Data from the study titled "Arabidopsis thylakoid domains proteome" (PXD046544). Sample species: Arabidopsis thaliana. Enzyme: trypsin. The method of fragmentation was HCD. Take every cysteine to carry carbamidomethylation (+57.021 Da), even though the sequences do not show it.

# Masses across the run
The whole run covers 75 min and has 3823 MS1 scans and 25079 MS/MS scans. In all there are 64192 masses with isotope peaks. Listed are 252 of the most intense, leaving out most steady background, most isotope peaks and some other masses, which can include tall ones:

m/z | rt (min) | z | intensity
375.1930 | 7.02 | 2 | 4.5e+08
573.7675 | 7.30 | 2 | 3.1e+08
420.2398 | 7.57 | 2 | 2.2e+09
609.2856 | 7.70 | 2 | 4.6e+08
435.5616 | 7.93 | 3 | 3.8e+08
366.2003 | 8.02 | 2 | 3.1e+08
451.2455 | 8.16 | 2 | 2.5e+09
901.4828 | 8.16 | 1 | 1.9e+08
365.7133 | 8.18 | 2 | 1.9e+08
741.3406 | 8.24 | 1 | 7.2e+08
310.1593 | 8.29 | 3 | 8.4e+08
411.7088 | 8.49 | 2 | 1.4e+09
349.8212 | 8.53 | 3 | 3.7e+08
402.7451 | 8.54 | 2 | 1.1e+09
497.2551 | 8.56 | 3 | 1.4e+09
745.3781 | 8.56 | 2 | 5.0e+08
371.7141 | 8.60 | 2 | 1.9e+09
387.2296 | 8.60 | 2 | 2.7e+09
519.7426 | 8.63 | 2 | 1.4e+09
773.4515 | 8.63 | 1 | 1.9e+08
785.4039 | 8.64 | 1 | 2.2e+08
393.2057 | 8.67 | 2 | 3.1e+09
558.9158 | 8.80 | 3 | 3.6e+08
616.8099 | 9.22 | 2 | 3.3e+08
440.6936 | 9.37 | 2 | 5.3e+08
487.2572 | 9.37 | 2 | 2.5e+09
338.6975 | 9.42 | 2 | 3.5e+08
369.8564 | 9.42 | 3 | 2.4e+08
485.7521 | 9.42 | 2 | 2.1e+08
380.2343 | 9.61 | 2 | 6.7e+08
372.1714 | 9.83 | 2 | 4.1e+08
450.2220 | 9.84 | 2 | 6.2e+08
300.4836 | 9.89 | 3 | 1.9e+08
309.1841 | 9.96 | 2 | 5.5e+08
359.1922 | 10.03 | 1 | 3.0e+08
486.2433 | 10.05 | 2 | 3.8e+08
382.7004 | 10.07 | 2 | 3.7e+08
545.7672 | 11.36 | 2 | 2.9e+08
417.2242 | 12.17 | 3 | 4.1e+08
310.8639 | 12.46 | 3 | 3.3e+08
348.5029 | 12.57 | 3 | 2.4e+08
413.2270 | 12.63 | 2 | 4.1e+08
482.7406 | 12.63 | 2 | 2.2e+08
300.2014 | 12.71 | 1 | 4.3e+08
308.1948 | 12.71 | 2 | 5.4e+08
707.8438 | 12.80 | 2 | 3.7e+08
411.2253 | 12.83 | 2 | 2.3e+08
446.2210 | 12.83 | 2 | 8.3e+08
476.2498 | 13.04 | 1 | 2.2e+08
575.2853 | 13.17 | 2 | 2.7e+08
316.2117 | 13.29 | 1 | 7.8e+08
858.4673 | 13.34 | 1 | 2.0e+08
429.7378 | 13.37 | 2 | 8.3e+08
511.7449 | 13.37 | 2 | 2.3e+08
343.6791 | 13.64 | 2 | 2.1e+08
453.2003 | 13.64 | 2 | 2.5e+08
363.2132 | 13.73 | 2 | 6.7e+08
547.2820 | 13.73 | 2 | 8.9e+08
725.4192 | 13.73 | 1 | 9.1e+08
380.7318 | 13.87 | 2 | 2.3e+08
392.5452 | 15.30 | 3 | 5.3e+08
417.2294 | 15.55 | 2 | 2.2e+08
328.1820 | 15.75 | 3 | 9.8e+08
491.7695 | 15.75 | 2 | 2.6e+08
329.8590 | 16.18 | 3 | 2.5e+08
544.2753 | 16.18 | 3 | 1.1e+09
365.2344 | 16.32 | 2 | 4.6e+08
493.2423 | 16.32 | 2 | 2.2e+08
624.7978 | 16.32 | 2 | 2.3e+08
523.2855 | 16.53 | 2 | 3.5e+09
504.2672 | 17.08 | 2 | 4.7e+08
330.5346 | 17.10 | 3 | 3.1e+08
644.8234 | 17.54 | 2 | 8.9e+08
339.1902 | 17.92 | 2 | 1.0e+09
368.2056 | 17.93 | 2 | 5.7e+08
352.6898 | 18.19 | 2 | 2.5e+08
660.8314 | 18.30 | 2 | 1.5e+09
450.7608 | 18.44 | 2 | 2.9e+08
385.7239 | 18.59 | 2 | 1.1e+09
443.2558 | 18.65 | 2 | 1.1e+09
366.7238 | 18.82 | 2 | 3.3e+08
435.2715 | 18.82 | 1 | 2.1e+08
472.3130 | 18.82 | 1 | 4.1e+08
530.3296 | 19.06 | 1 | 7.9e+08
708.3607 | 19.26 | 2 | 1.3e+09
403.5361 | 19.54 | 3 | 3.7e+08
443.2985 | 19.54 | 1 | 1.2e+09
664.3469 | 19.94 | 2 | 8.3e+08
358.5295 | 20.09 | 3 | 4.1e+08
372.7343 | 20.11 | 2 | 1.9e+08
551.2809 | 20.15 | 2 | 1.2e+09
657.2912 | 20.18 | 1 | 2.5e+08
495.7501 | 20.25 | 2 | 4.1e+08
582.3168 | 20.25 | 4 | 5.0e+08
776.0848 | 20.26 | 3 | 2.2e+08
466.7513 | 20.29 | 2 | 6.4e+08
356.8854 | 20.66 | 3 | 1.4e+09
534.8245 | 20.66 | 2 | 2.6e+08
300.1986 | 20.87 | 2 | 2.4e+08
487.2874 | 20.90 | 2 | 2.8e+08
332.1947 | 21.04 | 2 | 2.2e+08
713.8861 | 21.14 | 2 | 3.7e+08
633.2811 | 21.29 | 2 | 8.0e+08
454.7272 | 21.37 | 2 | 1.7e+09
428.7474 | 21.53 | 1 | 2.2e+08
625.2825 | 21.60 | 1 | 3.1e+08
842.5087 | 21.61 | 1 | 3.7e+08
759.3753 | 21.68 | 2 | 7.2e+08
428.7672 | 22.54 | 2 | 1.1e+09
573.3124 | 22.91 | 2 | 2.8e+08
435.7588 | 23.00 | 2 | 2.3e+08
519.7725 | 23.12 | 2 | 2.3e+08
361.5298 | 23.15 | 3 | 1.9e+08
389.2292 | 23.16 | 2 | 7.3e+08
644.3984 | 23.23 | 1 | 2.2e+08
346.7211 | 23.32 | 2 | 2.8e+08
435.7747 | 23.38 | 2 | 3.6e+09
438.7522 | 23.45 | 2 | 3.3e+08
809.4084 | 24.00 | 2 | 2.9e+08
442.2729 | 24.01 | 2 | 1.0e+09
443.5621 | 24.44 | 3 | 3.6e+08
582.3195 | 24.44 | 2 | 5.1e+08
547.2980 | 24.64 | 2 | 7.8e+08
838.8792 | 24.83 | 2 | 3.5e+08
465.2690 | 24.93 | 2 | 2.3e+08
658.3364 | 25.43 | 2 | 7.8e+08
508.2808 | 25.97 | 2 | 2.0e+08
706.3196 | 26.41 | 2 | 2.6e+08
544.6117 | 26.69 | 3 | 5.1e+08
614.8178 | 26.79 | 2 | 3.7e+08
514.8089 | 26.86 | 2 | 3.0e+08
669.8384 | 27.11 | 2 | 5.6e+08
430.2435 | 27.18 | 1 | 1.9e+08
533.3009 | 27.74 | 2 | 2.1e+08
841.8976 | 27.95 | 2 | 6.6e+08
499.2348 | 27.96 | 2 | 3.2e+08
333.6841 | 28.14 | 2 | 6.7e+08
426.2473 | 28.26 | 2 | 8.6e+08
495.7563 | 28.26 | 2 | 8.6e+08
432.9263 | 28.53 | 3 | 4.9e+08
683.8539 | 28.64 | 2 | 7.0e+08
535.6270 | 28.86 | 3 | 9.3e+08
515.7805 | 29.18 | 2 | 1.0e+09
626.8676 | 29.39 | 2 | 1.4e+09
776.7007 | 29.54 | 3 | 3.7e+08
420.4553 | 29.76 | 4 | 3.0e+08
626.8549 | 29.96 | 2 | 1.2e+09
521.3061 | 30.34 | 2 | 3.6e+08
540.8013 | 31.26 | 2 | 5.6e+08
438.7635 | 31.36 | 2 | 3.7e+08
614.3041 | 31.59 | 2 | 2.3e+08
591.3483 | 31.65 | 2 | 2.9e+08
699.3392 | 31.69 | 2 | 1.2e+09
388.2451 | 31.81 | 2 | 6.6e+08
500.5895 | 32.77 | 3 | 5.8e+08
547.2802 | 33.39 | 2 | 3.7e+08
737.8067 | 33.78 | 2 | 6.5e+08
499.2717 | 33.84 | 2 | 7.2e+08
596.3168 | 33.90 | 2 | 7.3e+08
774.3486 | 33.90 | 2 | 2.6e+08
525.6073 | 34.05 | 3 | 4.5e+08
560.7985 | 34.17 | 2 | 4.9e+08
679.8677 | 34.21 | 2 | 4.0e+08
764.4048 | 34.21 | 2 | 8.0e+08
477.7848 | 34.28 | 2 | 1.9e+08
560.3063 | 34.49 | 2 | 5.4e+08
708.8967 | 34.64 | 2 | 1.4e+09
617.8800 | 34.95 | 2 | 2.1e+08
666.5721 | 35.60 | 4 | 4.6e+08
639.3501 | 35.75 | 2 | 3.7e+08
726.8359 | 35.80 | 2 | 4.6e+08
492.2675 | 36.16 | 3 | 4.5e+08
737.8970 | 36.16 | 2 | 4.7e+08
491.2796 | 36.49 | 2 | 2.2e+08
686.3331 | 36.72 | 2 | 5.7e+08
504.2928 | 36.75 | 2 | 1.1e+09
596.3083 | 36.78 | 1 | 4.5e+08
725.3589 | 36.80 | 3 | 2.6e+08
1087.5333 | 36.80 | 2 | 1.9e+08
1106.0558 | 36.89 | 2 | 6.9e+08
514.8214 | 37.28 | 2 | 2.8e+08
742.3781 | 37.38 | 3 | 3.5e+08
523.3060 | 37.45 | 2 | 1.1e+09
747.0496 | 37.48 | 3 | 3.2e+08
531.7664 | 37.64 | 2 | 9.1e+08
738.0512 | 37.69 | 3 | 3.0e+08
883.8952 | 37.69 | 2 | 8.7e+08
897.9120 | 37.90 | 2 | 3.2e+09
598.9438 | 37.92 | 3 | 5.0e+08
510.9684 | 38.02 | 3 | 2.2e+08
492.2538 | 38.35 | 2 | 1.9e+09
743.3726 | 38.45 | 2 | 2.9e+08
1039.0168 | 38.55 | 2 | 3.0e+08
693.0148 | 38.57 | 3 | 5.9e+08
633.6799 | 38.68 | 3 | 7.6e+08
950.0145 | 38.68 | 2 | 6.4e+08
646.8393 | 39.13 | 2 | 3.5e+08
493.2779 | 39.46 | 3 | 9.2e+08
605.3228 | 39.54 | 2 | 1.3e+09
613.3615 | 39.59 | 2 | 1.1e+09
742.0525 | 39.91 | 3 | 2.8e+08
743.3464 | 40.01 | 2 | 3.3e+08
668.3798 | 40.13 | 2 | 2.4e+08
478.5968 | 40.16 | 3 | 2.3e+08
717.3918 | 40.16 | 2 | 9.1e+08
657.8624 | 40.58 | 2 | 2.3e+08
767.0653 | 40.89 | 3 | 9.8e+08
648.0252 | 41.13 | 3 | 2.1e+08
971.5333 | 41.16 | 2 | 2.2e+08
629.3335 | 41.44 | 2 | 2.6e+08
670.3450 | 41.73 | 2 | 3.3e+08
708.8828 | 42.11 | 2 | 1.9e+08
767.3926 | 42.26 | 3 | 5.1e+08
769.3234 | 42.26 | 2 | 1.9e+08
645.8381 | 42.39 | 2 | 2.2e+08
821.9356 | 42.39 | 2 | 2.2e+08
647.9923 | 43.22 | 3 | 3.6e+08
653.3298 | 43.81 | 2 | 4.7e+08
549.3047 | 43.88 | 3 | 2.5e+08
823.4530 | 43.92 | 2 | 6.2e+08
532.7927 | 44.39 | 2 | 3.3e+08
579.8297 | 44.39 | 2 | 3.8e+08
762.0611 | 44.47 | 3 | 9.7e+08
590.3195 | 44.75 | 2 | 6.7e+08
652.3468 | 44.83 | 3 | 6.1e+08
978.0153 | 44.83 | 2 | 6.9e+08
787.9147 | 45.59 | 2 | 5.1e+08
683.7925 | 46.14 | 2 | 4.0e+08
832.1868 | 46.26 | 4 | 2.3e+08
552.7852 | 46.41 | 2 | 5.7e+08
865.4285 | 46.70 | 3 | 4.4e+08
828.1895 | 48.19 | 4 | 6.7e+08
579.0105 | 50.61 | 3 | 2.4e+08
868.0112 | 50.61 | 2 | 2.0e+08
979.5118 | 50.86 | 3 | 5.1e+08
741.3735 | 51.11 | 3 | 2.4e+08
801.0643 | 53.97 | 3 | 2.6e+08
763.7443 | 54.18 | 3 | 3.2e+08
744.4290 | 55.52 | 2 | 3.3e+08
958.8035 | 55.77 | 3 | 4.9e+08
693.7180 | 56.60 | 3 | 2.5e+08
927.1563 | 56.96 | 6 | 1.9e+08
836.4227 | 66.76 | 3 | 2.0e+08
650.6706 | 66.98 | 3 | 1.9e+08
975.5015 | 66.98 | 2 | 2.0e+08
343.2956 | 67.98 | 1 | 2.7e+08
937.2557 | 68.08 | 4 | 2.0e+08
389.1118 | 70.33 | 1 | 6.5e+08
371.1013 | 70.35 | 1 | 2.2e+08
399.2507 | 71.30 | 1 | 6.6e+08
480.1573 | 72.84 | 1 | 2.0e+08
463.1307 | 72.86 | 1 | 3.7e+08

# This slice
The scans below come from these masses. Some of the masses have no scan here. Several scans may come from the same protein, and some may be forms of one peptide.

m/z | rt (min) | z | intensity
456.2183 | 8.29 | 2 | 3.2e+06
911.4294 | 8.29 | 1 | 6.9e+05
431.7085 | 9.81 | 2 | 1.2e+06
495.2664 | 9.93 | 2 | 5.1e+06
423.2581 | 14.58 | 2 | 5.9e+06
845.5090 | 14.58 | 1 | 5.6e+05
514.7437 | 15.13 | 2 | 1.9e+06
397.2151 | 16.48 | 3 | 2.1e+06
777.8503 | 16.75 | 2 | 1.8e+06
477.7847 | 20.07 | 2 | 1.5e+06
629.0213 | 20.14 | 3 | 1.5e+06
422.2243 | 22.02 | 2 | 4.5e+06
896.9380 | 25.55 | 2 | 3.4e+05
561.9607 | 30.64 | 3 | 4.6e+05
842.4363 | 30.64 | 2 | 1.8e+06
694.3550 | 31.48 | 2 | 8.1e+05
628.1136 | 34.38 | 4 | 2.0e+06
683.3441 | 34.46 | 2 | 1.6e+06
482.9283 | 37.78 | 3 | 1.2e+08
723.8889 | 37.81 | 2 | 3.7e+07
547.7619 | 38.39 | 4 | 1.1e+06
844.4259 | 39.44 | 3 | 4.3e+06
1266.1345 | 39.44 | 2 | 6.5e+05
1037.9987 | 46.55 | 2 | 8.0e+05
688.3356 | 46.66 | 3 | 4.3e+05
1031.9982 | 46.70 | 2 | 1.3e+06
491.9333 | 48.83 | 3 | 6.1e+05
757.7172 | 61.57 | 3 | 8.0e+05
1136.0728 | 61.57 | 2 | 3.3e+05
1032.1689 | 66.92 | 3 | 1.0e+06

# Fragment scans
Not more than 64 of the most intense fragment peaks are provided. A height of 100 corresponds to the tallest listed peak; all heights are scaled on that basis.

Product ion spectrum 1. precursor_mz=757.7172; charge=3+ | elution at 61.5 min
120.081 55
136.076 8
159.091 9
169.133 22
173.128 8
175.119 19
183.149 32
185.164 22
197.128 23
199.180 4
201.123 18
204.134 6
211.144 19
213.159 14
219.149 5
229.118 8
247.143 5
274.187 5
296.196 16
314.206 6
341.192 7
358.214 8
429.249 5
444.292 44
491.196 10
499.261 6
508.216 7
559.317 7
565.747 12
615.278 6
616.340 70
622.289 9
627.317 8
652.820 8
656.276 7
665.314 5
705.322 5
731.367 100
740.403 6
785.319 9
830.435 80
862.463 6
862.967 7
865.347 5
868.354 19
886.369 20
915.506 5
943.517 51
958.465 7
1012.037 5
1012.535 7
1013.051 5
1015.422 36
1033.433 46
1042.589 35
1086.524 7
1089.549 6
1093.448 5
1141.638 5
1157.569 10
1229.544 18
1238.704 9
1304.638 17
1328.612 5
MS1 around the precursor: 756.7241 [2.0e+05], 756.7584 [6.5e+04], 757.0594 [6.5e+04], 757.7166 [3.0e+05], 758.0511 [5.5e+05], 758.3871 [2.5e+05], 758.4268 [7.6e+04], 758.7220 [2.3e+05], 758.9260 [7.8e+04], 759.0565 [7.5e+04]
Assignment: M[+31.9898]PTFFETFPVVLVDGDGIVR (fairly confident)
From: Photosystem II CP47 reaction center protein (psbB, P56777)
Peak assignments: y1 +R = 175.119, y2 +V = 274.187, y4 +GI = 444.292, y5 +D = 559.317, y6 +G = 616.340, y7 +D = 731.367, y8 +V = 830.435, y9 +L = 943.517, y10 +V = 1042.589, y11 +V = 1141.638, y12 +P = 1238.704, b5 = 656.276, b6 +E = 785.319, b7 +T = 886.369, b8 +F = 1033.433, b10 +PV = 1229.544, b11 +V = 1328.612, b4-H2O = 491.196, b7-H2O = 868.354, b8-H2O = 1015.422, int. PV-CO = 169.133, int. VL-CO = 185.164, int. PV = 197.128, int. VL = 213.159, int. PVV = 296.196, int. PTFFE = 622.289, imm F = 120.081

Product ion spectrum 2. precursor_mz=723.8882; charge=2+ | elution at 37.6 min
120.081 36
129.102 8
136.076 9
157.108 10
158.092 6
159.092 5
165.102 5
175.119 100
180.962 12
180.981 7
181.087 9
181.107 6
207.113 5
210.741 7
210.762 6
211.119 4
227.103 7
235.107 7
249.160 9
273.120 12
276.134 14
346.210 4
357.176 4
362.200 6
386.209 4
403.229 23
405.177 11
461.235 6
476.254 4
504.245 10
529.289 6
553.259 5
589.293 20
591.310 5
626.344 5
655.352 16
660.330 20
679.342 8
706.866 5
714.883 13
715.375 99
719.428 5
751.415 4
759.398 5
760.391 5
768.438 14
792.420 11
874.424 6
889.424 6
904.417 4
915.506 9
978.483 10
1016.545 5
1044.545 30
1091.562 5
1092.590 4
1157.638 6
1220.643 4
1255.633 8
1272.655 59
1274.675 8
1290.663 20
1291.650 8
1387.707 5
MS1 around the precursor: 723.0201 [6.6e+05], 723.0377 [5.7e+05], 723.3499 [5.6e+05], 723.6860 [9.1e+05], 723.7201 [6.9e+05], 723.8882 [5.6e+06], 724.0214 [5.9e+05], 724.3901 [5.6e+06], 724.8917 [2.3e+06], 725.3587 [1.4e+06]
Assignment: RAQLGEIFELDR (confident)
From: Photosystem II CP47 reaction center protein (psbB, P56777)
Peak assignments: y1 +R = 175.119, y3 +LD = 403.229, y5 +FE = 679.342, y6 +I = 792.420, y7^2+ +E = 461.235, y8 +G = 978.483, y9 +L = 1091.562, y11 +AQ = 1290.663, b6 = 655.352, b7 +I = 768.438, b8 +F = 915.506, b9 +E = 1044.545, b10 +L = 1157.638, b11 +D = 1272.655, y1-H2O = 157.108, y1-NH3 = 158.092, y2-NH3 = 273.120, y3-NH3 = 386.209, b2-NH3 = 211.119, b7-NH3 = 751.415, b11-NH3 = 1255.633, a9 = 1016.545, precursor-H2O^2+ = 714.883, precursor-NH3^2+ = 715.375, imm F = 120.081

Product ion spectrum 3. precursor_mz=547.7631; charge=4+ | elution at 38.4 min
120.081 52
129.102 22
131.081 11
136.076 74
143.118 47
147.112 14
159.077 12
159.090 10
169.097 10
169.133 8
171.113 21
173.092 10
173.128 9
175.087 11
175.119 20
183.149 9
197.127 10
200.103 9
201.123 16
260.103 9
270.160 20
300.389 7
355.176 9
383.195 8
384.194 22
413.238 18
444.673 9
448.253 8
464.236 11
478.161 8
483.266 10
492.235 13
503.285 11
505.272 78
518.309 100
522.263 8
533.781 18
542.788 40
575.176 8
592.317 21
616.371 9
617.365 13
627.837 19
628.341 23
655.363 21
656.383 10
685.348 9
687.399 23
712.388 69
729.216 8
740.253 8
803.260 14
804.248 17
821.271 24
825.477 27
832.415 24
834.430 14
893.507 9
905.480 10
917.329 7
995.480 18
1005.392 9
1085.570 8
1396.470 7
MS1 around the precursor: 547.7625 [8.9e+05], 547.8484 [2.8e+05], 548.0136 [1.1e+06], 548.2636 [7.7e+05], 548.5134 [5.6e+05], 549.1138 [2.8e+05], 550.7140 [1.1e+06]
Assignment: AGSM[+15.9949]DNGDGIAVGW[+15.9949]LGHPVFR (leaning)
From: Photosystem II CP47 reaction center protein (psbB, P56777), if the peptide is right
Peak assignments: y1 +R = 175.119, y4 +PVF = 518.309, y5 +H = 655.363, y6 +G = 712.388, y7 +L = 825.477, y7^2+ = 413.238, y9^2+ +GW[+15.9949] = 542.788, y10^2+ +V = 592.317, y11^2+ +A = 627.837, b5 = 478.161, b9 = 821.271, b11 +IA = 1005.392, b6-NH3 = 575.176, b9-H2O = 803.260, b9-NH3 = 804.248, b10-NH3 = 917.329, imm F = 120.081, imm W = 159.090, y11^2+ isotope = 628.341

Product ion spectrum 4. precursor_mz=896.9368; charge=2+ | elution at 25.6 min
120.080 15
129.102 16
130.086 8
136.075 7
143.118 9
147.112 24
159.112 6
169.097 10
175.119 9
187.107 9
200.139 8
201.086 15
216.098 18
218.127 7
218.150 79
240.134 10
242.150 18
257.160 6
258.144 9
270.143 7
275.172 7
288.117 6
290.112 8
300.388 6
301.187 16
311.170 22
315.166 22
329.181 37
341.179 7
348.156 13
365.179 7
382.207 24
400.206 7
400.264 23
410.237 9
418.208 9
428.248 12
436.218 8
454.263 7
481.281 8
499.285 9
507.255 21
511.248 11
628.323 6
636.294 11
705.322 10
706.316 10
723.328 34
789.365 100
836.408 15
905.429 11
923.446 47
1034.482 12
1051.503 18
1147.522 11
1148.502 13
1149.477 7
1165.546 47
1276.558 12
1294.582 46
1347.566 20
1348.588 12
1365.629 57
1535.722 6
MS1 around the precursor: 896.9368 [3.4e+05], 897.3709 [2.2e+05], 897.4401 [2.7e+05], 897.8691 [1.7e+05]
Assignment: VSAGLAENQSLSEAW[+31.9898]AK (fairly confident)
From: Photosystem II CP47 reaction center protein (psbB, P56777)
Peak assignments: y1 +K = 147.112, y2 +A = 218.150, y3 +W[+31.9898] = 436.218, y4 +A = 507.255, y5 +E = 636.294, y6 +S = 723.328, y7 +L = 836.408, y8 +S = 923.446, y9 +Q = 1051.503, y10 +N = 1165.546, y11 +E = 1294.582, y12 +A = 1365.629, y14 +GL = 1535.722, b2 +VS = 187.107, b3 +A = 258.144, b4 +G = 315.166, b5 +L = 428.248, b6 +A = 499.285, b7 +E = 628.323, y1-H2O = 129.102, y1-NH3 = 130.086, y2-H2O = 200.139, y3-H2O = 418.208, y6-H2O = 705.322, y8-H2O = 905.429, y9-NH3 = 1034.482, y10-H2O = 1147.522, y12-NH3 = 1348.588, b2-H2O = 169.097, b3-H2O = 240.134, b5-H2O = 410.237, b6-H2O = 481.281, a2 = 159.112, int. AE = 201.086, int. QS = 216.098, int. AGL = 242.150, int. SEA = 288.117, int. AW[+31.9898] = 290.112, int. QSL-H2O = 311.170, int. QSL = 329.181

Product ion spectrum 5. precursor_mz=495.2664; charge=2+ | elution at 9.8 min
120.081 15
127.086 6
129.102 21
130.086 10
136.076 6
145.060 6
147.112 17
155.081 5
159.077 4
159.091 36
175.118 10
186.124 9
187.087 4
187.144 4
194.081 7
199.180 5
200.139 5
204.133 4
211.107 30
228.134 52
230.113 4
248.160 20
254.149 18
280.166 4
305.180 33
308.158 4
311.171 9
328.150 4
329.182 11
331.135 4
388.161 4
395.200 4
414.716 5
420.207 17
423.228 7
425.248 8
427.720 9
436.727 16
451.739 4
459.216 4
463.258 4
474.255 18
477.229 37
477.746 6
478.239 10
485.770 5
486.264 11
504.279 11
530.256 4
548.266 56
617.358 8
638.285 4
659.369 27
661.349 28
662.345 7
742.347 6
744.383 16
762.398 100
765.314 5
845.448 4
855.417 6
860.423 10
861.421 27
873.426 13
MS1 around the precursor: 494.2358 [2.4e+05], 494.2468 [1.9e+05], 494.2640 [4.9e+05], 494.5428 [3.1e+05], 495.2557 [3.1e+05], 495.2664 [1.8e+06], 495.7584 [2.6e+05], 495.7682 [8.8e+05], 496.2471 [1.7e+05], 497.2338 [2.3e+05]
Assignment: VQTLAGN[+0.9840]GTK (confident)
From: Protein SUPPRESSOR OF QUENCHING 1, chloroplastic (SOQ1, Q8VZ10)
Peak assignments: y1 +K = 147.112, y2 +T = 248.160, y3 +G = 305.180, y4 +N[+0.9840] = 420.207, y5 +G = 477.229, y6 +A = 548.266, y7 +L = 661.349, y8 +T = 762.398, b2 +VQ = 228.134, b3 +T = 329.182, y1-H2O = 129.102, y1-NH3 = 130.086, y5-H2O = 459.216, y5-H2O^2+ = 230.113, y6-H2O = 530.256, y8-H2O = 744.383, y9-NH3 = 873.426, y9-H2O^2+ = 436.727, b2-NH3 = 211.107, b3-H2O = 311.171, a2 = 200.139, precursor-H2O^2+ = 486.264, int. GT = 159.077

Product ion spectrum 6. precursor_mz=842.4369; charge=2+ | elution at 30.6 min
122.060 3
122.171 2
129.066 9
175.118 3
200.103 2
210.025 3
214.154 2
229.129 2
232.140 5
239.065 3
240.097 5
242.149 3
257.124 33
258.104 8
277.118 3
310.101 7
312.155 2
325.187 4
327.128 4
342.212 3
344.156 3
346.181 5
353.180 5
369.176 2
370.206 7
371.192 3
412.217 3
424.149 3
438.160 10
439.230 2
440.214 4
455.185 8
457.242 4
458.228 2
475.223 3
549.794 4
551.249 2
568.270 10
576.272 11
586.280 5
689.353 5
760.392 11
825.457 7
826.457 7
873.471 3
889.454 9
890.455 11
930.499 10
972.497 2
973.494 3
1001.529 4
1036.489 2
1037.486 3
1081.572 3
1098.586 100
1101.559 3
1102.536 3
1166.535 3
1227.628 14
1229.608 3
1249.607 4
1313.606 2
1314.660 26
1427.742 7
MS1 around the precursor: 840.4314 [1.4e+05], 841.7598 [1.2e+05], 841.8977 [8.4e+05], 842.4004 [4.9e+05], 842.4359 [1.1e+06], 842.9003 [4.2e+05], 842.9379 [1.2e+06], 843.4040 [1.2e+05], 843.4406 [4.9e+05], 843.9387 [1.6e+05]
Assignment: GAQLSEPAGLAITENGR (confident)
From: Protein SUPPRESSOR OF QUENCHING 1, chloroplastic (SOQ1, Q8VZ10)
Peak assignments: y1 +R = 175.118, y2 +G = 232.140, y3 +N = 346.181, y4 +E = 475.223, y5 +T = 576.272, y6 +I = 689.353, y7 +A = 760.392, y8 +L = 873.471, y9 +G = 930.499, y10 +A = 1001.529, y11 +P = 1098.586, y11^2+ = 549.794, y12 +E = 1227.628, y13 +S = 1314.660, y14 +L = 1427.742, b2 +GA = 129.066, b3 +Q = 257.124, b4 +L = 370.206, b5 +S = 457.242, b6 +E = 586.280, b3-NH3 = 240.097, b4-NH3 = 353.180, b5-H2O = 439.230, b5-NH3 = 440.214, b6-H2O = 568.270, a3 = 229.129, a4 = 342.212, int. AQ = 200.103, int. QL-CO = 214.154, int. QL = 242.149

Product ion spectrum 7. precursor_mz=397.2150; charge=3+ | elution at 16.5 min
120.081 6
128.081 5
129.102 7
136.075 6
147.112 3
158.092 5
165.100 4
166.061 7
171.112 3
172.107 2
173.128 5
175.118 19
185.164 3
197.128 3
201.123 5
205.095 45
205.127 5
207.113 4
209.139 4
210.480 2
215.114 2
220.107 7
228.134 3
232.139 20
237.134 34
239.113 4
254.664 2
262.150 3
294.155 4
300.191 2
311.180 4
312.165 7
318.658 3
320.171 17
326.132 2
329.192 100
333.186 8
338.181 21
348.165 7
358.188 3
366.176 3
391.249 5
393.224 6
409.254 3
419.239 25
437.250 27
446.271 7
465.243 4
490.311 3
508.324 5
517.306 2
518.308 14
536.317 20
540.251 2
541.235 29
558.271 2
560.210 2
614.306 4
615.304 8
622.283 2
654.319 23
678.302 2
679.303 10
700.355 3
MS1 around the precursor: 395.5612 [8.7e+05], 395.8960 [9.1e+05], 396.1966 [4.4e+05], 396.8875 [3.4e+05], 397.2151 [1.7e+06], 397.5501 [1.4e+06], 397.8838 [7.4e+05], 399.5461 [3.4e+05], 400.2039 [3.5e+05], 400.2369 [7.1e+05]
Assignment: VHTVVLN[-17.0265]DPGR (leaning)
From: Photosystem II CP47 reaction center protein (psbB, P56777), if the peptide is right
Peak assignments: y1 +R = 175.118, y2 +G = 232.139, y3 +P = 329.192, y3^2+ = 165.100, y5 +N[-17.0265]D = 541.235, y6 +L = 654.319, b2 +VH = 237.134, b3 +T = 338.181, b4 +V = 437.250, b5 +V = 536.317, y1-NH3 = 158.092, y2-NH3 = 215.114, y3-H2O = 311.180, y3-NH3 = 312.165, y6-H2O^2+ = 318.658, b3-H2O = 320.171, b4-H2O = 419.239, b5-H2O = 518.308, a2 = 209.139, a4 = 409.254, a5 = 508.324, int. TV-CO = 173.128, int. TV = 201.123, int. HT = 239.113, int. TVV = 300.191, int. LN[-17.0265]D = 326.132

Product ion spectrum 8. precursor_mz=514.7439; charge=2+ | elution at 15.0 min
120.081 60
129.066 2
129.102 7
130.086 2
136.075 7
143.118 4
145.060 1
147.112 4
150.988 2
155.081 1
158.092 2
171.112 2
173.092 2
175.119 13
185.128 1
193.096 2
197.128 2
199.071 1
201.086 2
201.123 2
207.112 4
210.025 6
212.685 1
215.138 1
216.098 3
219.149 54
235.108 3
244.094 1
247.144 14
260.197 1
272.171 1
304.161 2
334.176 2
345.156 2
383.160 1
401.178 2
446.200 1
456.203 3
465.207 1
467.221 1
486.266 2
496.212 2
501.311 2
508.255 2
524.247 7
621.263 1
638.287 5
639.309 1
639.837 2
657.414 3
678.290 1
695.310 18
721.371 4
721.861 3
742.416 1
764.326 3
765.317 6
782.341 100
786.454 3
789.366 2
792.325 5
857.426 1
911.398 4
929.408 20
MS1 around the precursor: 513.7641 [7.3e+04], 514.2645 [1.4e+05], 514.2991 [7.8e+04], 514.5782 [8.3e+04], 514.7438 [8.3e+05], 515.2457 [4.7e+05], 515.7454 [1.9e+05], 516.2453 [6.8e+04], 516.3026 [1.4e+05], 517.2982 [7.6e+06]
Assignment: VFSGNGYER (confident)
From: Protein SUPPRESSOR OF QUENCHING 1, chloroplastic (SOQ1, Q8VZ10)
Peak assignments: y1 +R = 175.119, y2 +E = 304.161, y3 +Y = 467.221, y4 +G = 524.247, y5 +N = 638.287, y6 +G = 695.310, y7 +S = 782.341, y8 +F = 929.408, y8^2+ = 465.207, b2 +VF = 247.144, b3 +S = 334.176, y1-NH3 = 158.092, y5-NH3 = 621.263, y7-H2O = 764.326, y7-NH3 = 765.317, y7-NH3^2+ = 383.160, y8-H2O = 911.398, y8-H2O^2+ = 456.203, a2 = 219.149, int. SG = 145.060, int. FS-CO = 207.112, int. FS = 235.108, imm F = 120.081, imm Y = 136.075

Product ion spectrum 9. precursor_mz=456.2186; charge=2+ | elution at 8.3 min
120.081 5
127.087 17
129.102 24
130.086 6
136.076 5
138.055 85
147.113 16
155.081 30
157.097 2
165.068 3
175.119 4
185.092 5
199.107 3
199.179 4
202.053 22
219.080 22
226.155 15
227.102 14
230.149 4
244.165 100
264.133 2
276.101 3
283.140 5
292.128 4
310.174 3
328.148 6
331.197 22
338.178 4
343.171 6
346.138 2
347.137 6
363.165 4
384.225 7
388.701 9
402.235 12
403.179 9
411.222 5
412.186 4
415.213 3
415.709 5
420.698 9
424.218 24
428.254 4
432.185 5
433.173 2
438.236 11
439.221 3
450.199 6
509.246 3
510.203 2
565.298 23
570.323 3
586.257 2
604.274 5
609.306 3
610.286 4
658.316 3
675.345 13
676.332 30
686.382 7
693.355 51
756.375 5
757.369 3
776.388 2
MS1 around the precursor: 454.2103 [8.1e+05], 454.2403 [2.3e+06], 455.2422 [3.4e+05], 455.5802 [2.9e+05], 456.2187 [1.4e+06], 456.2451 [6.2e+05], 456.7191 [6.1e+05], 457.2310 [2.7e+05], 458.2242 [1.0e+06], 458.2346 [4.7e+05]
Assignment: AM[+15.9949]QYASPK (confident)
From: Protein SUPPRESSOR OF QUENCHING 1, chloroplastic (SOQ1, Q8VZ10)
Peak assignments: y1 +K = 147.113, y2 +P = 244.165, y3 +S = 331.197, y4 +A = 402.235, y5 +Y = 565.298, y6 +Q = 693.355, y7^2+ +M[+15.9949] = 420.698, b2 +AM[+15.9949] = 219.080, b3 +Q = 347.137, b4 +Y = 510.203, y1-H2O = 129.102, y1-NH3 = 130.086, y2-H2O = 226.155, y4-H2O = 384.225, y6-H2O = 675.345, y6-NH3 = 676.332, y6-H2O^2+ = 338.178, y7-CH4SO = 776.388, y7-CH4SO^2+ = 388.701, y7-NH3^2+ = 412.186, b2-CH4SO = 155.081, b3-CH4SO = 283.140, b6-CH4SO = 604.274, precursor-CH4SO^2+ = 424.218, int. SP-CO = 157.097, int. SP = 185.092, int. QY-CO = 264.133, int. M[+15.9949]Q = 276.101, int. QY = 292.128, int. QYA = 363.165, int. QYAS = 450.199, imm Y = 136.076

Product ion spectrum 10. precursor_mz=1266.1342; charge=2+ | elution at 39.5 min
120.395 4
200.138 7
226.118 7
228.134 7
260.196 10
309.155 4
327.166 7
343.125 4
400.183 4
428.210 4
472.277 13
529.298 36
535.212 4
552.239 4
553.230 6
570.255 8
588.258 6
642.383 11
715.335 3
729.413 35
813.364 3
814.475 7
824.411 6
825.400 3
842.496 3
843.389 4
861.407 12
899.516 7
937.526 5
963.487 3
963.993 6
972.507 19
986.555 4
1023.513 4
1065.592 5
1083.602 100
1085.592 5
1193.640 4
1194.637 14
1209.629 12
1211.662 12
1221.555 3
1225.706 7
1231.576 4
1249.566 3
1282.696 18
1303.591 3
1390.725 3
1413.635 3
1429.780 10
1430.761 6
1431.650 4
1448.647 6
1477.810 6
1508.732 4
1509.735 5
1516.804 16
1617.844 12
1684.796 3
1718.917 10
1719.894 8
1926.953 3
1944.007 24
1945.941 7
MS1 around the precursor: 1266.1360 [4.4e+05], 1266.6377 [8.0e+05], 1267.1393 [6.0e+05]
Assignment: NLN[+0.9840]GSTPQTTSFAQPSGISLGPDLK (fairly confident)
From: Protein SUPPRESSOR OF QUENCHING 1, chloroplastic (SOQ1, Q8VZ10)
Peak assignments: y2 +LK = 260.196, y4 +PD = 472.277, y5 +G = 529.298, y6 +L = 642.383, y7 +S = 729.413, y8 +I = 842.496, y9 +G = 899.516, y10 +S = 986.555, y11 +P = 1083.602, y12 +Q = 1211.662, y13 +A = 1282.696, y14 +F = 1429.780, y15 +S = 1516.804, y16 +T = 1617.844, y17 +T = 1718.917, y19 +PQ = 1944.007, y19^2+ = 972.507, b2 +NL = 228.134, b4 +N[+0.9840]G = 400.183, b6 +ST = 588.258, b8 +PQ = 813.364, b12 = 1249.566, b14 +AQ = 1448.647, y11-H2O = 1065.592, y12-H2O = 1193.640, y12-NH3 = 1194.637, y19-NH3 = 1926.953, y19-H2O^2+ = 963.487, y19-NH3^2+ = 963.993, b6-H2O = 570.255, b12-H2O = 1231.576, b13-NH3 = 1303.591, b14-NH3 = 1431.650, a2 = 200.138, int. PQ = 226.118, int. TPQ-H2O = 309.155, int. TPQ = 327.166, int. TPQT = 428.210

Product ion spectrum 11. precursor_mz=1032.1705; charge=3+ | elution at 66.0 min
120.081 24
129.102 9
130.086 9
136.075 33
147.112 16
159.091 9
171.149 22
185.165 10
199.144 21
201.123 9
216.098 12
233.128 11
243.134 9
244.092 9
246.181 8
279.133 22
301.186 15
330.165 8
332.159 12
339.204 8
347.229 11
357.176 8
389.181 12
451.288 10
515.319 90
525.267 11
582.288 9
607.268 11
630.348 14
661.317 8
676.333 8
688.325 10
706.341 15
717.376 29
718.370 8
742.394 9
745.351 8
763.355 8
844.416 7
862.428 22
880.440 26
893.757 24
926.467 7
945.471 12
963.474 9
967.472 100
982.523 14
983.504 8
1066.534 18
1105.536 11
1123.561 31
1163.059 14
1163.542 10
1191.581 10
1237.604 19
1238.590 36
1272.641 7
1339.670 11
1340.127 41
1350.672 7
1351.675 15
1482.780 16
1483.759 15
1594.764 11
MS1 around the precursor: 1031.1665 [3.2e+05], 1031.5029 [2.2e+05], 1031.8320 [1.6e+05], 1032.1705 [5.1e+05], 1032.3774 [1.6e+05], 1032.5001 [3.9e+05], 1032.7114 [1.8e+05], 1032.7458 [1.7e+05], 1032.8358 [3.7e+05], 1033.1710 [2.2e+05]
Assignment: YSVEQVGVTVEFYGGELNGVSYSDPATVK (confident)
From: Photosystem II CP47 reaction center protein (psbB, P56777)
Peak assignments: y1 +K = 147.112, y2 +V = 246.181, y3 +T = 347.229, y5 +PA = 515.319, y6 +D = 630.348, y7 +S = 717.376, y8 +Y = 880.440, y9 +S = 967.472, y10 +V = 1066.534, y11 +G = 1123.561, y12 +N = 1237.604, b5 = 607.268, b6 +V = 706.341, b7 +G = 763.355, b8 +V = 862.428, b9 +T = 963.474, b11 +VE = 1191.581, y1-H2O = 129.102, y1-NH3 = 130.086, y4-NH3^2+ = 201.123, y10-NH3^2+ = 525.267, b3-H2O = 332.159, b6-H2O = 688.325, b7-H2O = 745.351, b8-H2O = 844.416, b9-H2O = 945.471, int. EL = 243.134, int. GGE = 244.092, int. TVE = 330.165, int. VEQ = 357.176, imm F = 120.081, imm Y = 136.075

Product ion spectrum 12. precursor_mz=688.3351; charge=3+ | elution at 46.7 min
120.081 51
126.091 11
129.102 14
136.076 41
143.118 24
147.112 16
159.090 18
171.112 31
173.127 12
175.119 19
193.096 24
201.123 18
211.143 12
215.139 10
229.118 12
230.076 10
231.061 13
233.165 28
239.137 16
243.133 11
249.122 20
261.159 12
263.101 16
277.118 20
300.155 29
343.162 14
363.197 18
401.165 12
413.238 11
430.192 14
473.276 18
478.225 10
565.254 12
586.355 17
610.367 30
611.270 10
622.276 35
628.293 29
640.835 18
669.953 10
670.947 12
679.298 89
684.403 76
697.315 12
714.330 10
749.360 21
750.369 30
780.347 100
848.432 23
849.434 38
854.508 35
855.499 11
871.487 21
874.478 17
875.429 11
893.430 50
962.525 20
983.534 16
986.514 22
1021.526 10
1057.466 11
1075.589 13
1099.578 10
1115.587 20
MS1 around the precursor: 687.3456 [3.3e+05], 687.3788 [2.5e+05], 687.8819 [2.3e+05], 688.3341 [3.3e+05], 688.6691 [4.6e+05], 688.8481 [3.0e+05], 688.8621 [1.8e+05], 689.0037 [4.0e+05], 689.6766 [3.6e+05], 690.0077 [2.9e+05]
Assignment: DDIGNISINDILTGGSDSTR (confident)
From: Protein SUPPRESSOR OF QUENCHING 1, chloroplastic (SOQ1, Q8VZ10)
Peak assignments: y1 +R = 175.119, y3 +ST = 363.197, y4 +D = 478.225, y5 +S = 565.254, y6 +G = 622.276, y7 +G = 679.298, y8 +T = 780.347, y9 +L = 893.430, b2 +DD = 231.061, b4 +IG = 401.165, b6 +NI = 628.293, b10 = 1057.466, y9-H2O = 875.429, b6-NH3 = 611.270, b7-H2O = 697.315, int. IND = 343.162, int. SIND = 430.192

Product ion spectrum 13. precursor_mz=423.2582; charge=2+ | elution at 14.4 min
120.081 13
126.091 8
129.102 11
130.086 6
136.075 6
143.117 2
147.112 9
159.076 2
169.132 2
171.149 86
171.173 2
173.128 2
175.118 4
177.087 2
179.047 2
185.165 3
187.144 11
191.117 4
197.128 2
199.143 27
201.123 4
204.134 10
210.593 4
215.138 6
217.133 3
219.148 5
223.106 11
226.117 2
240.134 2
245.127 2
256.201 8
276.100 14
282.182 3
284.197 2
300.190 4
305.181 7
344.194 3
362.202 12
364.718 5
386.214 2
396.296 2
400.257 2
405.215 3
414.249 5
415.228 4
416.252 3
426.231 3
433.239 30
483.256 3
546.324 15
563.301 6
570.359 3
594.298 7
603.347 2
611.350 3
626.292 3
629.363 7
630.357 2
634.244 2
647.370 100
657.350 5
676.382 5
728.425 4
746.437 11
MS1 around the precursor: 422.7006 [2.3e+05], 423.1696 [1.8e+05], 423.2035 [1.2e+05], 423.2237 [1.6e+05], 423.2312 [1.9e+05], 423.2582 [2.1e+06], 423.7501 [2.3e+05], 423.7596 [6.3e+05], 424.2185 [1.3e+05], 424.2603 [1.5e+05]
Assignment: VVTLAGTGK (confident)
From: Protein SUPPRESSOR OF QUENCHING 1, chloroplastic (SOQ1, Q8VZ10)
Peak assignments: y1 +K = 147.112, y2 +G = 204.134, y3 +T = 305.181, y4 +G = 362.202, y5 +A = 433.239, y6 +L = 546.324, y7 +T = 647.370, y8 +V = 746.437, b2 +VV = 199.143, b3 +T = 300.190, y1-H2O = 129.102, y1-NH3 = 130.086, y4-H2O = 344.194, y5-H2O = 415.228, y7-H2O = 629.363, y8-H2O = 728.425, y8-H2O^2+ = 364.718, b3-H2O = 282.182, a2 = 171.149, precursor-H2O^2+ = 414.249, int. GT = 159.076, int. VT-CO = 173.128, int. TL-CO = 187.144, int. TL-H2O = 197.128, int. VT = 201.123, int. TL = 215.138

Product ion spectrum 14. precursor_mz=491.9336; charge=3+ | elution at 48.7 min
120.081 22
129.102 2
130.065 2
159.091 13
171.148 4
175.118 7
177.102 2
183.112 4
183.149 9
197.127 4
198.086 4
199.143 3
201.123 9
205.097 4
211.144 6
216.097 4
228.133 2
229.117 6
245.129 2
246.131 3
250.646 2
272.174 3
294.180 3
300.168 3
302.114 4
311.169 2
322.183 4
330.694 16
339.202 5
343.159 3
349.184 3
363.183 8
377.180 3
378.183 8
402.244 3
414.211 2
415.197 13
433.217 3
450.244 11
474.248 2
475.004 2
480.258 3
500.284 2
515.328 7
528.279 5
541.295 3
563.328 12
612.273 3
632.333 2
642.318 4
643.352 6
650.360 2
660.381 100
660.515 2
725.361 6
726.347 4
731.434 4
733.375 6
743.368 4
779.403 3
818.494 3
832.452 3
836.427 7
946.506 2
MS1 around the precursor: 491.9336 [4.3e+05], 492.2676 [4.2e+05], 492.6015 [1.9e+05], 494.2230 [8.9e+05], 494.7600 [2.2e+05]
Assignment: LDWLNTAPLQFR (confident)
From: Protein SUPPRESSOR OF QUENCHING 1, chloroplastic (SOQ1, Q8VZ10)
Peak assignments: y1 +R = 175.118, y2 +F = 322.183, y3 +Q = 450.244, y4 +L = 563.328, y5 +P = 660.381, y5^2+ = 330.694, y7 +TA = 832.452, y8 +N = 946.506, b2 +LD = 229.117, b3 +W = 415.197, b4 +L = 528.279, b5 +N = 642.318, b6 +T = 743.368, y3-NH3 = 433.217, y5-NH3 = 643.352, b6-H2O = 725.361, b6-NH3 = 726.347, a2 = 201.123, a4 = 500.284, int. PL-CO = 183.149, int. NT-H2O = 198.086, int. PL = 211.144, int. NT = 216.097, int. LN = 228.133, int. WL-CO = 272.174, int. WL = 300.168, int. DW = 302.114, int. PLQ = 339.202, int. WLN = 414.211, imm F = 120.081, imm W = 159.091

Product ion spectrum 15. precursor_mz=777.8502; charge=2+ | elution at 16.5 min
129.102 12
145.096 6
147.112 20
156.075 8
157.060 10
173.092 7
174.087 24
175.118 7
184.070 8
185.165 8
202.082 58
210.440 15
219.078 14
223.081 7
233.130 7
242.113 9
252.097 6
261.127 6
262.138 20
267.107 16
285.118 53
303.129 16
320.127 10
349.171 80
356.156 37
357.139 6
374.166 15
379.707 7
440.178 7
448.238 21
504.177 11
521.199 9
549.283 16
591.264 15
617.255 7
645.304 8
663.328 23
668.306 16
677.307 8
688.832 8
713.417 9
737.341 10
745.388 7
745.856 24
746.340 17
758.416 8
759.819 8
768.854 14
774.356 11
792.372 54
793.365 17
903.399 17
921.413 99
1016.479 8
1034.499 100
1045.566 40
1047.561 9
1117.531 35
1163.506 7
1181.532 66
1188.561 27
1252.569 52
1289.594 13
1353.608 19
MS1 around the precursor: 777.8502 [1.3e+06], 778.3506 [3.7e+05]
Assignment: NSTAM[+15.9949]LEENTVSDK (confident)
From: Protein SUPPRESSOR OF QUENCHING 1, chloroplastic (SOQ1, Q8VZ10)
Peak assignments: y1 +K = 147.112, y2 +D = 262.138, y3 +S = 349.171, y4 +V = 448.238, y5 +T = 549.283, y6 +N = 663.328, y7 +E = 792.372, y8 +E = 921.413, y9 +L = 1034.499, y10 +M[+15.9949] = 1181.532, y10^2+ = 591.264, y11 +A = 1252.569, y12 +T = 1353.608, y12^2+ = 677.307, b2 +NS = 202.082, b3 +T = 303.129, b4 +A = 374.166, b5 +M[+15.9949] = 521.199, y1-H2O = 129.102, y7-H2O = 774.356, y8-H2O = 903.399, y9-H2O = 1016.479, y10-CH4SO = 1117.531, y11-CH4SO = 1188.561, y12-H2O^2+ = 668.306, b2-H2O = 184.070, b3-H2O = 285.118, b4-H2O = 356.156, b4-NH3 = 357.139, b5-NH3 = 504.177, b6-NH3 = 617.255, a2 = 174.087, int. TA-CO = 145.096, int. TA = 173.092, int. AM[+15.9949] = 219.078, int. M[+15.9949]L-CO = 233.130, int. M[+15.9949]L = 261.127, int. TAM[+15.9949] = 320.127

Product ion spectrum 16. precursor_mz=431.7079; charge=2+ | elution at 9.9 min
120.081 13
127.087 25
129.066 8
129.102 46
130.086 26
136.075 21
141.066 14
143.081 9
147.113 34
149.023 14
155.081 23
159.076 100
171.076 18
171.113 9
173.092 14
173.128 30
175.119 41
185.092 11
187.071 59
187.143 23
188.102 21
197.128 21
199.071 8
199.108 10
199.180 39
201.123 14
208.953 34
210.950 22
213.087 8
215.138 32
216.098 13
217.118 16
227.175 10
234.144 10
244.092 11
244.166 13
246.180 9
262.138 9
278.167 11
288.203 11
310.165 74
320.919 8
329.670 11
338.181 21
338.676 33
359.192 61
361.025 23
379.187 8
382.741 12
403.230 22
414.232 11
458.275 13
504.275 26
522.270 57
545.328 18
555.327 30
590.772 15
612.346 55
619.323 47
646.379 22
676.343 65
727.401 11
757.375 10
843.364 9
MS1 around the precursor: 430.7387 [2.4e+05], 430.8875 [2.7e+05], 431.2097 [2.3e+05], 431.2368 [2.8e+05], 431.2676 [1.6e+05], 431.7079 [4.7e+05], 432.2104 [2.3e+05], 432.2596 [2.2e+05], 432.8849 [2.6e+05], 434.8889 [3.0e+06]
Assignment: DAGPSM[+15.9949]IR (confident)
From: Protein SUPPRESSOR OF QUENCHING 1, chloroplastic (SOQ1, Q8VZ10)
Peak assignments: y1 +R = 175.119, y2 +I = 288.203, y4 +SM[+15.9949] = 522.270, y5 +P = 619.323, y5^2+ = 310.165, y6 +G = 676.343, y6^2+ = 338.676, b2 +DA = 187.071, b3 +G = 244.092, y4-CH4SO = 458.275, y5-CH4SO = 555.327, y5-CH4SO^2+ = 278.167, y6-CH4SO = 612.346, y6-H2O^2+ = 329.670, a2 = 159.076, a3 = 216.098

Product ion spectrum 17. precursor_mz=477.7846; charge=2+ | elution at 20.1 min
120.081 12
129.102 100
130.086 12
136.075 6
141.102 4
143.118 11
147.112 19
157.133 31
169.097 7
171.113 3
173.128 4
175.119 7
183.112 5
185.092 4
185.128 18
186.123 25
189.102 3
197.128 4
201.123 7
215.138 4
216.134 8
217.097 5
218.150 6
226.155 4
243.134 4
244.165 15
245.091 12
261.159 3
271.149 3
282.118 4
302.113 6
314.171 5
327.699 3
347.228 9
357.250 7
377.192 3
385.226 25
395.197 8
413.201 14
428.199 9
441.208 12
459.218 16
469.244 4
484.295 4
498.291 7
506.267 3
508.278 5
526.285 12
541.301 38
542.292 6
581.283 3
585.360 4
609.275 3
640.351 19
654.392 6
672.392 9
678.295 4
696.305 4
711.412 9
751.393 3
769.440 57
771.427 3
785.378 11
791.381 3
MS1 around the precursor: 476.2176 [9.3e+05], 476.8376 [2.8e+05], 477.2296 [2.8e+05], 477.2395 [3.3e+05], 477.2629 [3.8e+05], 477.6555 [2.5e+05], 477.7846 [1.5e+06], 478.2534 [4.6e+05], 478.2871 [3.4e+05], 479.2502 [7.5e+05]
Assignment: GKPSLDLPK (confident)
From: Photosystem II CP47 reaction center protein (psbB, P56777)
Peak assignments: y1 +K = 147.112, y2 +P = 244.165, y3 +L = 357.250, y5 +LD = 585.360, y6 +S = 672.392, y7 +P = 769.440, y7^2+ = 385.226, b2 +GK = 186.123, y1-H2O = 129.102, y1-NH3 = 130.086, y2-H2O = 226.155, b2-NH3 = 169.097, int. PSLD = 413.201, int. PSLDL = 526.285

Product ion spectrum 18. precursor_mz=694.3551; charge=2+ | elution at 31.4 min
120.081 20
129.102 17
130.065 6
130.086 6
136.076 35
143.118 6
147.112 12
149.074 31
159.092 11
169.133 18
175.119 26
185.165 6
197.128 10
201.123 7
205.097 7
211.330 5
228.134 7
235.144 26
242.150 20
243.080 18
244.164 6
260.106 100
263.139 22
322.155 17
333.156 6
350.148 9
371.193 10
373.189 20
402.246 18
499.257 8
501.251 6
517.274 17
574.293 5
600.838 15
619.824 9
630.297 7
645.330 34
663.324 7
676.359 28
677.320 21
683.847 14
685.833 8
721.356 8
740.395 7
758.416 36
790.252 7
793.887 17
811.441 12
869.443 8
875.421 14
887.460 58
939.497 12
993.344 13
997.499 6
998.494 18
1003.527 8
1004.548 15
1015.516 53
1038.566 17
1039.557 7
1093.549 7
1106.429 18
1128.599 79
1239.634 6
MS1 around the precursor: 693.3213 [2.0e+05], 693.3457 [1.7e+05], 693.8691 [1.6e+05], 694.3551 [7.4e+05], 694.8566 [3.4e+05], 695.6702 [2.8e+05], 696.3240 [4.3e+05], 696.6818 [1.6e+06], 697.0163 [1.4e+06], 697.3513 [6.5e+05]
Assignment: MQLQEIQDNIR (confident)
From: Protein ORANGE, chloroplastic (OR, Q9FKF4) (or a close relative)
Peak assignments: y1 +R = 175.119, y3 +NI = 402.246, y4 +D = 517.274, y5 +Q = 645.330, y6 +I = 758.416, y7 +E = 887.460, y8 +Q = 1015.516, y9 +L = 1128.599, b2 +MQ = 260.106, b3 +L = 373.189, b4 +Q = 501.251, b5 +E = 630.297, y4-H2O = 499.257, y6-NH3^2+ = 371.193, y7-H2O = 869.443, y8-H2O = 997.499, y8-NH3 = 998.494, y10-NH3 = 1239.634, y10-H2O^2+ = 619.824, b2-NH3 = 243.080, precursor-NH3^2+ = 685.833, int. NI = 228.134, int. QL = 242.150

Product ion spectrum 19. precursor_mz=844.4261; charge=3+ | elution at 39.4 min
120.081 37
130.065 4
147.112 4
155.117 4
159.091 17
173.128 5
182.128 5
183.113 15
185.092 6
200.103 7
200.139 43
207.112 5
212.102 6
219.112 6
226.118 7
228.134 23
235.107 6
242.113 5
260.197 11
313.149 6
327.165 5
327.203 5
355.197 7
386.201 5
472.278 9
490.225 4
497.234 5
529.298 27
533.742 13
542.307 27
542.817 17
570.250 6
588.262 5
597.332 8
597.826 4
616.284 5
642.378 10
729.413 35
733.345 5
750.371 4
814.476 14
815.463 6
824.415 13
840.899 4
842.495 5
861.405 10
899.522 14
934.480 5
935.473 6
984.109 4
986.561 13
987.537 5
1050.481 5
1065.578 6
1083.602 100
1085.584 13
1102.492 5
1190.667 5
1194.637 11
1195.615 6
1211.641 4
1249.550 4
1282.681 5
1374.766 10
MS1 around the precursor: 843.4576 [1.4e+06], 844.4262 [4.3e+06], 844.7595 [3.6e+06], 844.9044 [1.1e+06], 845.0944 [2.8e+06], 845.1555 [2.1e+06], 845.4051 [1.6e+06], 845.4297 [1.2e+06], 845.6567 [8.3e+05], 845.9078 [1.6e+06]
The same neutral mass as scan 10, at another charge and at about the same time. Recurring here: that scan's y6, y7, y8, y9, y10, y11, y12 and y13.
Assignment: NLN[+0.9840]GSTPQTTSFAQPSGISLGPDLK (fairly confident)
From: Protein SUPPRESSOR OF QUENCHING 1, chloroplastic (SOQ1, Q8VZ10)
Peak assignments: y1 +K = 147.112, y2 +L = 260.197, y4 +PD = 472.278, y5 +G = 529.298, y6 +L = 642.378, y7 +S = 729.413, y8 +I = 842.495, y9 +G = 899.522, y10 +S = 986.561, y11 +P = 1083.602, y11^2+ = 542.307, y12 +Q = 1211.641, y13 +A = 1282.681, b2 +NL = 228.134, b6 = 588.262, b11 = 1102.492, b12 +F = 1249.550, y11-H2O = 1065.578, y12-NH3 = 1194.637, y12-H2O^2+ = 597.332, y12-NH3^2+ = 597.826, b6-H2O = 570.250, a2 = 200.139, int. PS = 185.092, int. AQ = 200.103, int. SF-CO = 207.112, int. FA = 219.112, int. PQ = 226.118, int. SF = 235.107, int. PSG = 242.113, int. QPS = 313.149, int. TPQ = 327.165, int. PSGI = 355.197, imm F = 120.081

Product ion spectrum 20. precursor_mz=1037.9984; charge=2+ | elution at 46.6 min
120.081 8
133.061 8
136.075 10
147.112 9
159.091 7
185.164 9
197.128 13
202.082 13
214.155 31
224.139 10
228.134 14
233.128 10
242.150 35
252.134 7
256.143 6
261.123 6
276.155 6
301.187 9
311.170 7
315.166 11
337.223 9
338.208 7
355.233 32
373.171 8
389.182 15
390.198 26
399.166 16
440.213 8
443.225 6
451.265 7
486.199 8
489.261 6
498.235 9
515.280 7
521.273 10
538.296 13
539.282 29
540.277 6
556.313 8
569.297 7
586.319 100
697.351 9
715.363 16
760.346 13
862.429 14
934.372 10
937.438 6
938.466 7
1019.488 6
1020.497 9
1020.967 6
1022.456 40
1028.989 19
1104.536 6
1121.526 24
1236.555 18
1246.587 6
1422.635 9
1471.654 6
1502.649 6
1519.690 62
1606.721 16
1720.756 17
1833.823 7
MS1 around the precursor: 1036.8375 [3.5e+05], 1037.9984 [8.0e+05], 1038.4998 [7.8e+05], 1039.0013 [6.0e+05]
Assignment: QLLNSPWDVCFEPVNEK (confident)
From: Protein SUPPRESSOR OF QUENCHING 1, chloroplastic (SOQ1, Q8VZ10)
Peak assignments: y1 +K = 147.112, y2 +E = 276.155, y3 +N = 390.198, y4 +V = 489.261, y5 +P = 586.319, y6 +E = 715.363, y7 +F = 862.429, y8 +C = 1022.456, y9 +V = 1121.526, y10 +D = 1236.555, y11 +W = 1422.635, y12 +P = 1519.690, y12^2+ = 760.346, y13 +S = 1606.721, y14 +N = 1720.756, b2 +QL = 242.150, b3 +L = 355.233, b5 +NS = 556.313, y3-NH3 = 373.171, y5-NH3 = 569.297, y6-H2O = 697.351, y12-NH3 = 1502.649, b2-H2O = 224.139, b3-H2O = 337.223, b3-NH3 = 338.208, b4-H2O = 451.265, b5-H2O = 538.296, b5-NH3 = 539.282, b8-NH3 = 937.438, b12-H2O = 1471.654, a2 = 214.155, precursor-H2O^2+ = 1028.989, int. PV = 197.128, int. NS = 202.082, int. LN = 228.134, int. PVN = 311.170, int. LNS = 315.166, int. PWD = 399.166, int. EPVN = 440.213, int. SPWD = 486.199, int. PWDV = 498.235, imm F = 120.081, imm W = 159.091

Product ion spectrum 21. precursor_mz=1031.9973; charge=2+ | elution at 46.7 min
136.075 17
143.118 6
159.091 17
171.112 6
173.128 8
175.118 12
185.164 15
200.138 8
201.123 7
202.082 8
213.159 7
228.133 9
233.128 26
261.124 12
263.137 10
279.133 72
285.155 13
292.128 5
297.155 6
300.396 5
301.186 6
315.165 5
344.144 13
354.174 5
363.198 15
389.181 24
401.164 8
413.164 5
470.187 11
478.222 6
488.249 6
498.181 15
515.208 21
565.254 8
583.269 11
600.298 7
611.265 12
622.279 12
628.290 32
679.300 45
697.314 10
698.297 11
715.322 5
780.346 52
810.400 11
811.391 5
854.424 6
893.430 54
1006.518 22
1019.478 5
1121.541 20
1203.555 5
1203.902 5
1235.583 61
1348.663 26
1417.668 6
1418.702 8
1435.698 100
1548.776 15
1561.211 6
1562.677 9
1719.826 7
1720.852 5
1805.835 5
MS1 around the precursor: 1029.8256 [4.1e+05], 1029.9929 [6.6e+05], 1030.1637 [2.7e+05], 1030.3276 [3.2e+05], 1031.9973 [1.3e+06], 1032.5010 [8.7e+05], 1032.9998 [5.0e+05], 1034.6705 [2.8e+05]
Same neutral mass as scan 12, at another charge and at about the same time. The peaks in common include that scan's y1, y3, y4, y5, y6, y7, y8 and y9.
Assignment: DDIGNISINDILTGGSDSTR (confident)
From: Protein SUPPRESSOR OF QUENCHING 1, chloroplastic (SOQ1, Q8VZ10)
Peak assignments: y1 +R = 175.118, y3 +ST = 363.198, y4 +D = 478.222, y5 +S = 565.254, y6 +G = 622.279, y7 +G = 679.300, y8 +T = 780.346, y9 +L = 893.430, y10 +I = 1006.518, y11 +D = 1121.541, y12 +N = 1235.583, y13 +I = 1348.663, y14 +S = 1435.698, y15 +I = 1548.776, y17 +GN = 1719.826, b3 +DDI = 344.144, b4 +G = 401.164, b5 +N = 515.208, b6 +I = 628.290, b7 +S = 715.322, b5-NH3 = 498.181, b6-NH3 = 611.265, b7-H2O = 697.314, b7-NH3 = 698.297, b8-H2O = 810.400, b8-NH3 = 811.391, a6 = 600.298, int. IG-CO = 143.118, int. IG = 171.112, int. IS-CO = 173.128, int. NI-CO = 200.138, int. IS = 201.123, int. GGS = 202.082, int. NI = 228.133, int. IGN = 285.155, int. NIS-H2O = 297.155, int. NIS = 315.165

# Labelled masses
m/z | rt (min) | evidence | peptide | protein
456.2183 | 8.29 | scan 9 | AM[+15.9949]QYASPK | SOQ1
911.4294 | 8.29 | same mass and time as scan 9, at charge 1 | AM[+15.9949]QYASPK | SOQ1
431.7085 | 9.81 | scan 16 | DAGPSM[+15.9949]IR | SOQ1
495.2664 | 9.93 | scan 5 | VQTLAGN[+0.9840]GTK | SOQ1
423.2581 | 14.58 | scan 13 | VVTLAGTGK | SOQ1
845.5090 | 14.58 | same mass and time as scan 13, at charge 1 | VVTLAGTGK | SOQ1
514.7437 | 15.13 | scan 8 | VFSGNGYER | SOQ1
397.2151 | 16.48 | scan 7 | VHTVVLN[-17.0265]DPGR (uncertain) | psbB, if the peptide is right
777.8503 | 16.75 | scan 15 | NSTAM[+15.9949]LEENTVSDK | SOQ1
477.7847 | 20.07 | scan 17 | GKPSLDLPK | psbB
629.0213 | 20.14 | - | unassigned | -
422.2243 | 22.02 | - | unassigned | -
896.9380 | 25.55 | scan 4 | VSAGLAENQSLSEAW[+31.9898]AK | psbB
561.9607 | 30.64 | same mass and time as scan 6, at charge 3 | GAQLSEPAGLAITENGR | SOQ1
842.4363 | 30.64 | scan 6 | GAQLSEPAGLAITENGR | SOQ1
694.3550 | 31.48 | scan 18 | MQLQEIQDNIR | OR (or a close relative)
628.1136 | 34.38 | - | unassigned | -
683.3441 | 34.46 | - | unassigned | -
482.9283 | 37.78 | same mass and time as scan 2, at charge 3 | RAQLGEIFELDR | psbB
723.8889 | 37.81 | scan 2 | RAQLGEIFELDR | psbB
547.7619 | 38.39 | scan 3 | AGSM[+15.9949]DNGDGIAVGW[+15.9949]LGHPVFR (uncertain) | psbB, if the peptide is right
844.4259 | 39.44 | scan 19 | NLN[+0.9840]GSTPQTTSFAQPSGISLGPDLK | SOQ1
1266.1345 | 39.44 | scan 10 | NLN[+0.9840]GSTPQTTSFAQPSGISLGPDLK | SOQ1
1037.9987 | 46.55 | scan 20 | QLLNSPWDVCFEPVNEK | SOQ1
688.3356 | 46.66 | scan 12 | DDIGNISINDILTGGSDSTR | SOQ1
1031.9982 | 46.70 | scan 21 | DDIGNISINDILTGGSDSTR | SOQ1
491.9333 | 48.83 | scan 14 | LDWLNTAPLQFR | SOQ1
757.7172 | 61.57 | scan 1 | M[+31.9898]PTFFETFPVVLVDGDGIVR | psbB
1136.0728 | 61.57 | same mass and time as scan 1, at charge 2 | M[+31.9898]PTFFETFPVVLVDGDGIVR | psbB
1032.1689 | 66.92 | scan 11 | YSVEQVGVTVEFYGGELNGVSYSDPATVK | psbB

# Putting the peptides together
- Scans 1, 2, 4, 11 and 17: 5 peptides of Photosystem II CP47 reaction center protein (psbB, P56777). These scans cover residues 129-137, 288-304, 359-378, 390-418 and 423-434 of its 508 residues. Scans 3 and 7 may belong here too.
- Scans 5, 6, 8, 9, 10, 12, 13, 14, 15, 16, 19, 20 and 21: 11 peptides of Protein SUPPRESSOR OF QUENCHING 1, chloroplastic (SOQ1, Q8VZ10). These scans cover residues 271-312, 347-354, 403-414, 657-666, 679-695, 718-751, 836-844 and 854-870 of its 1055 residues.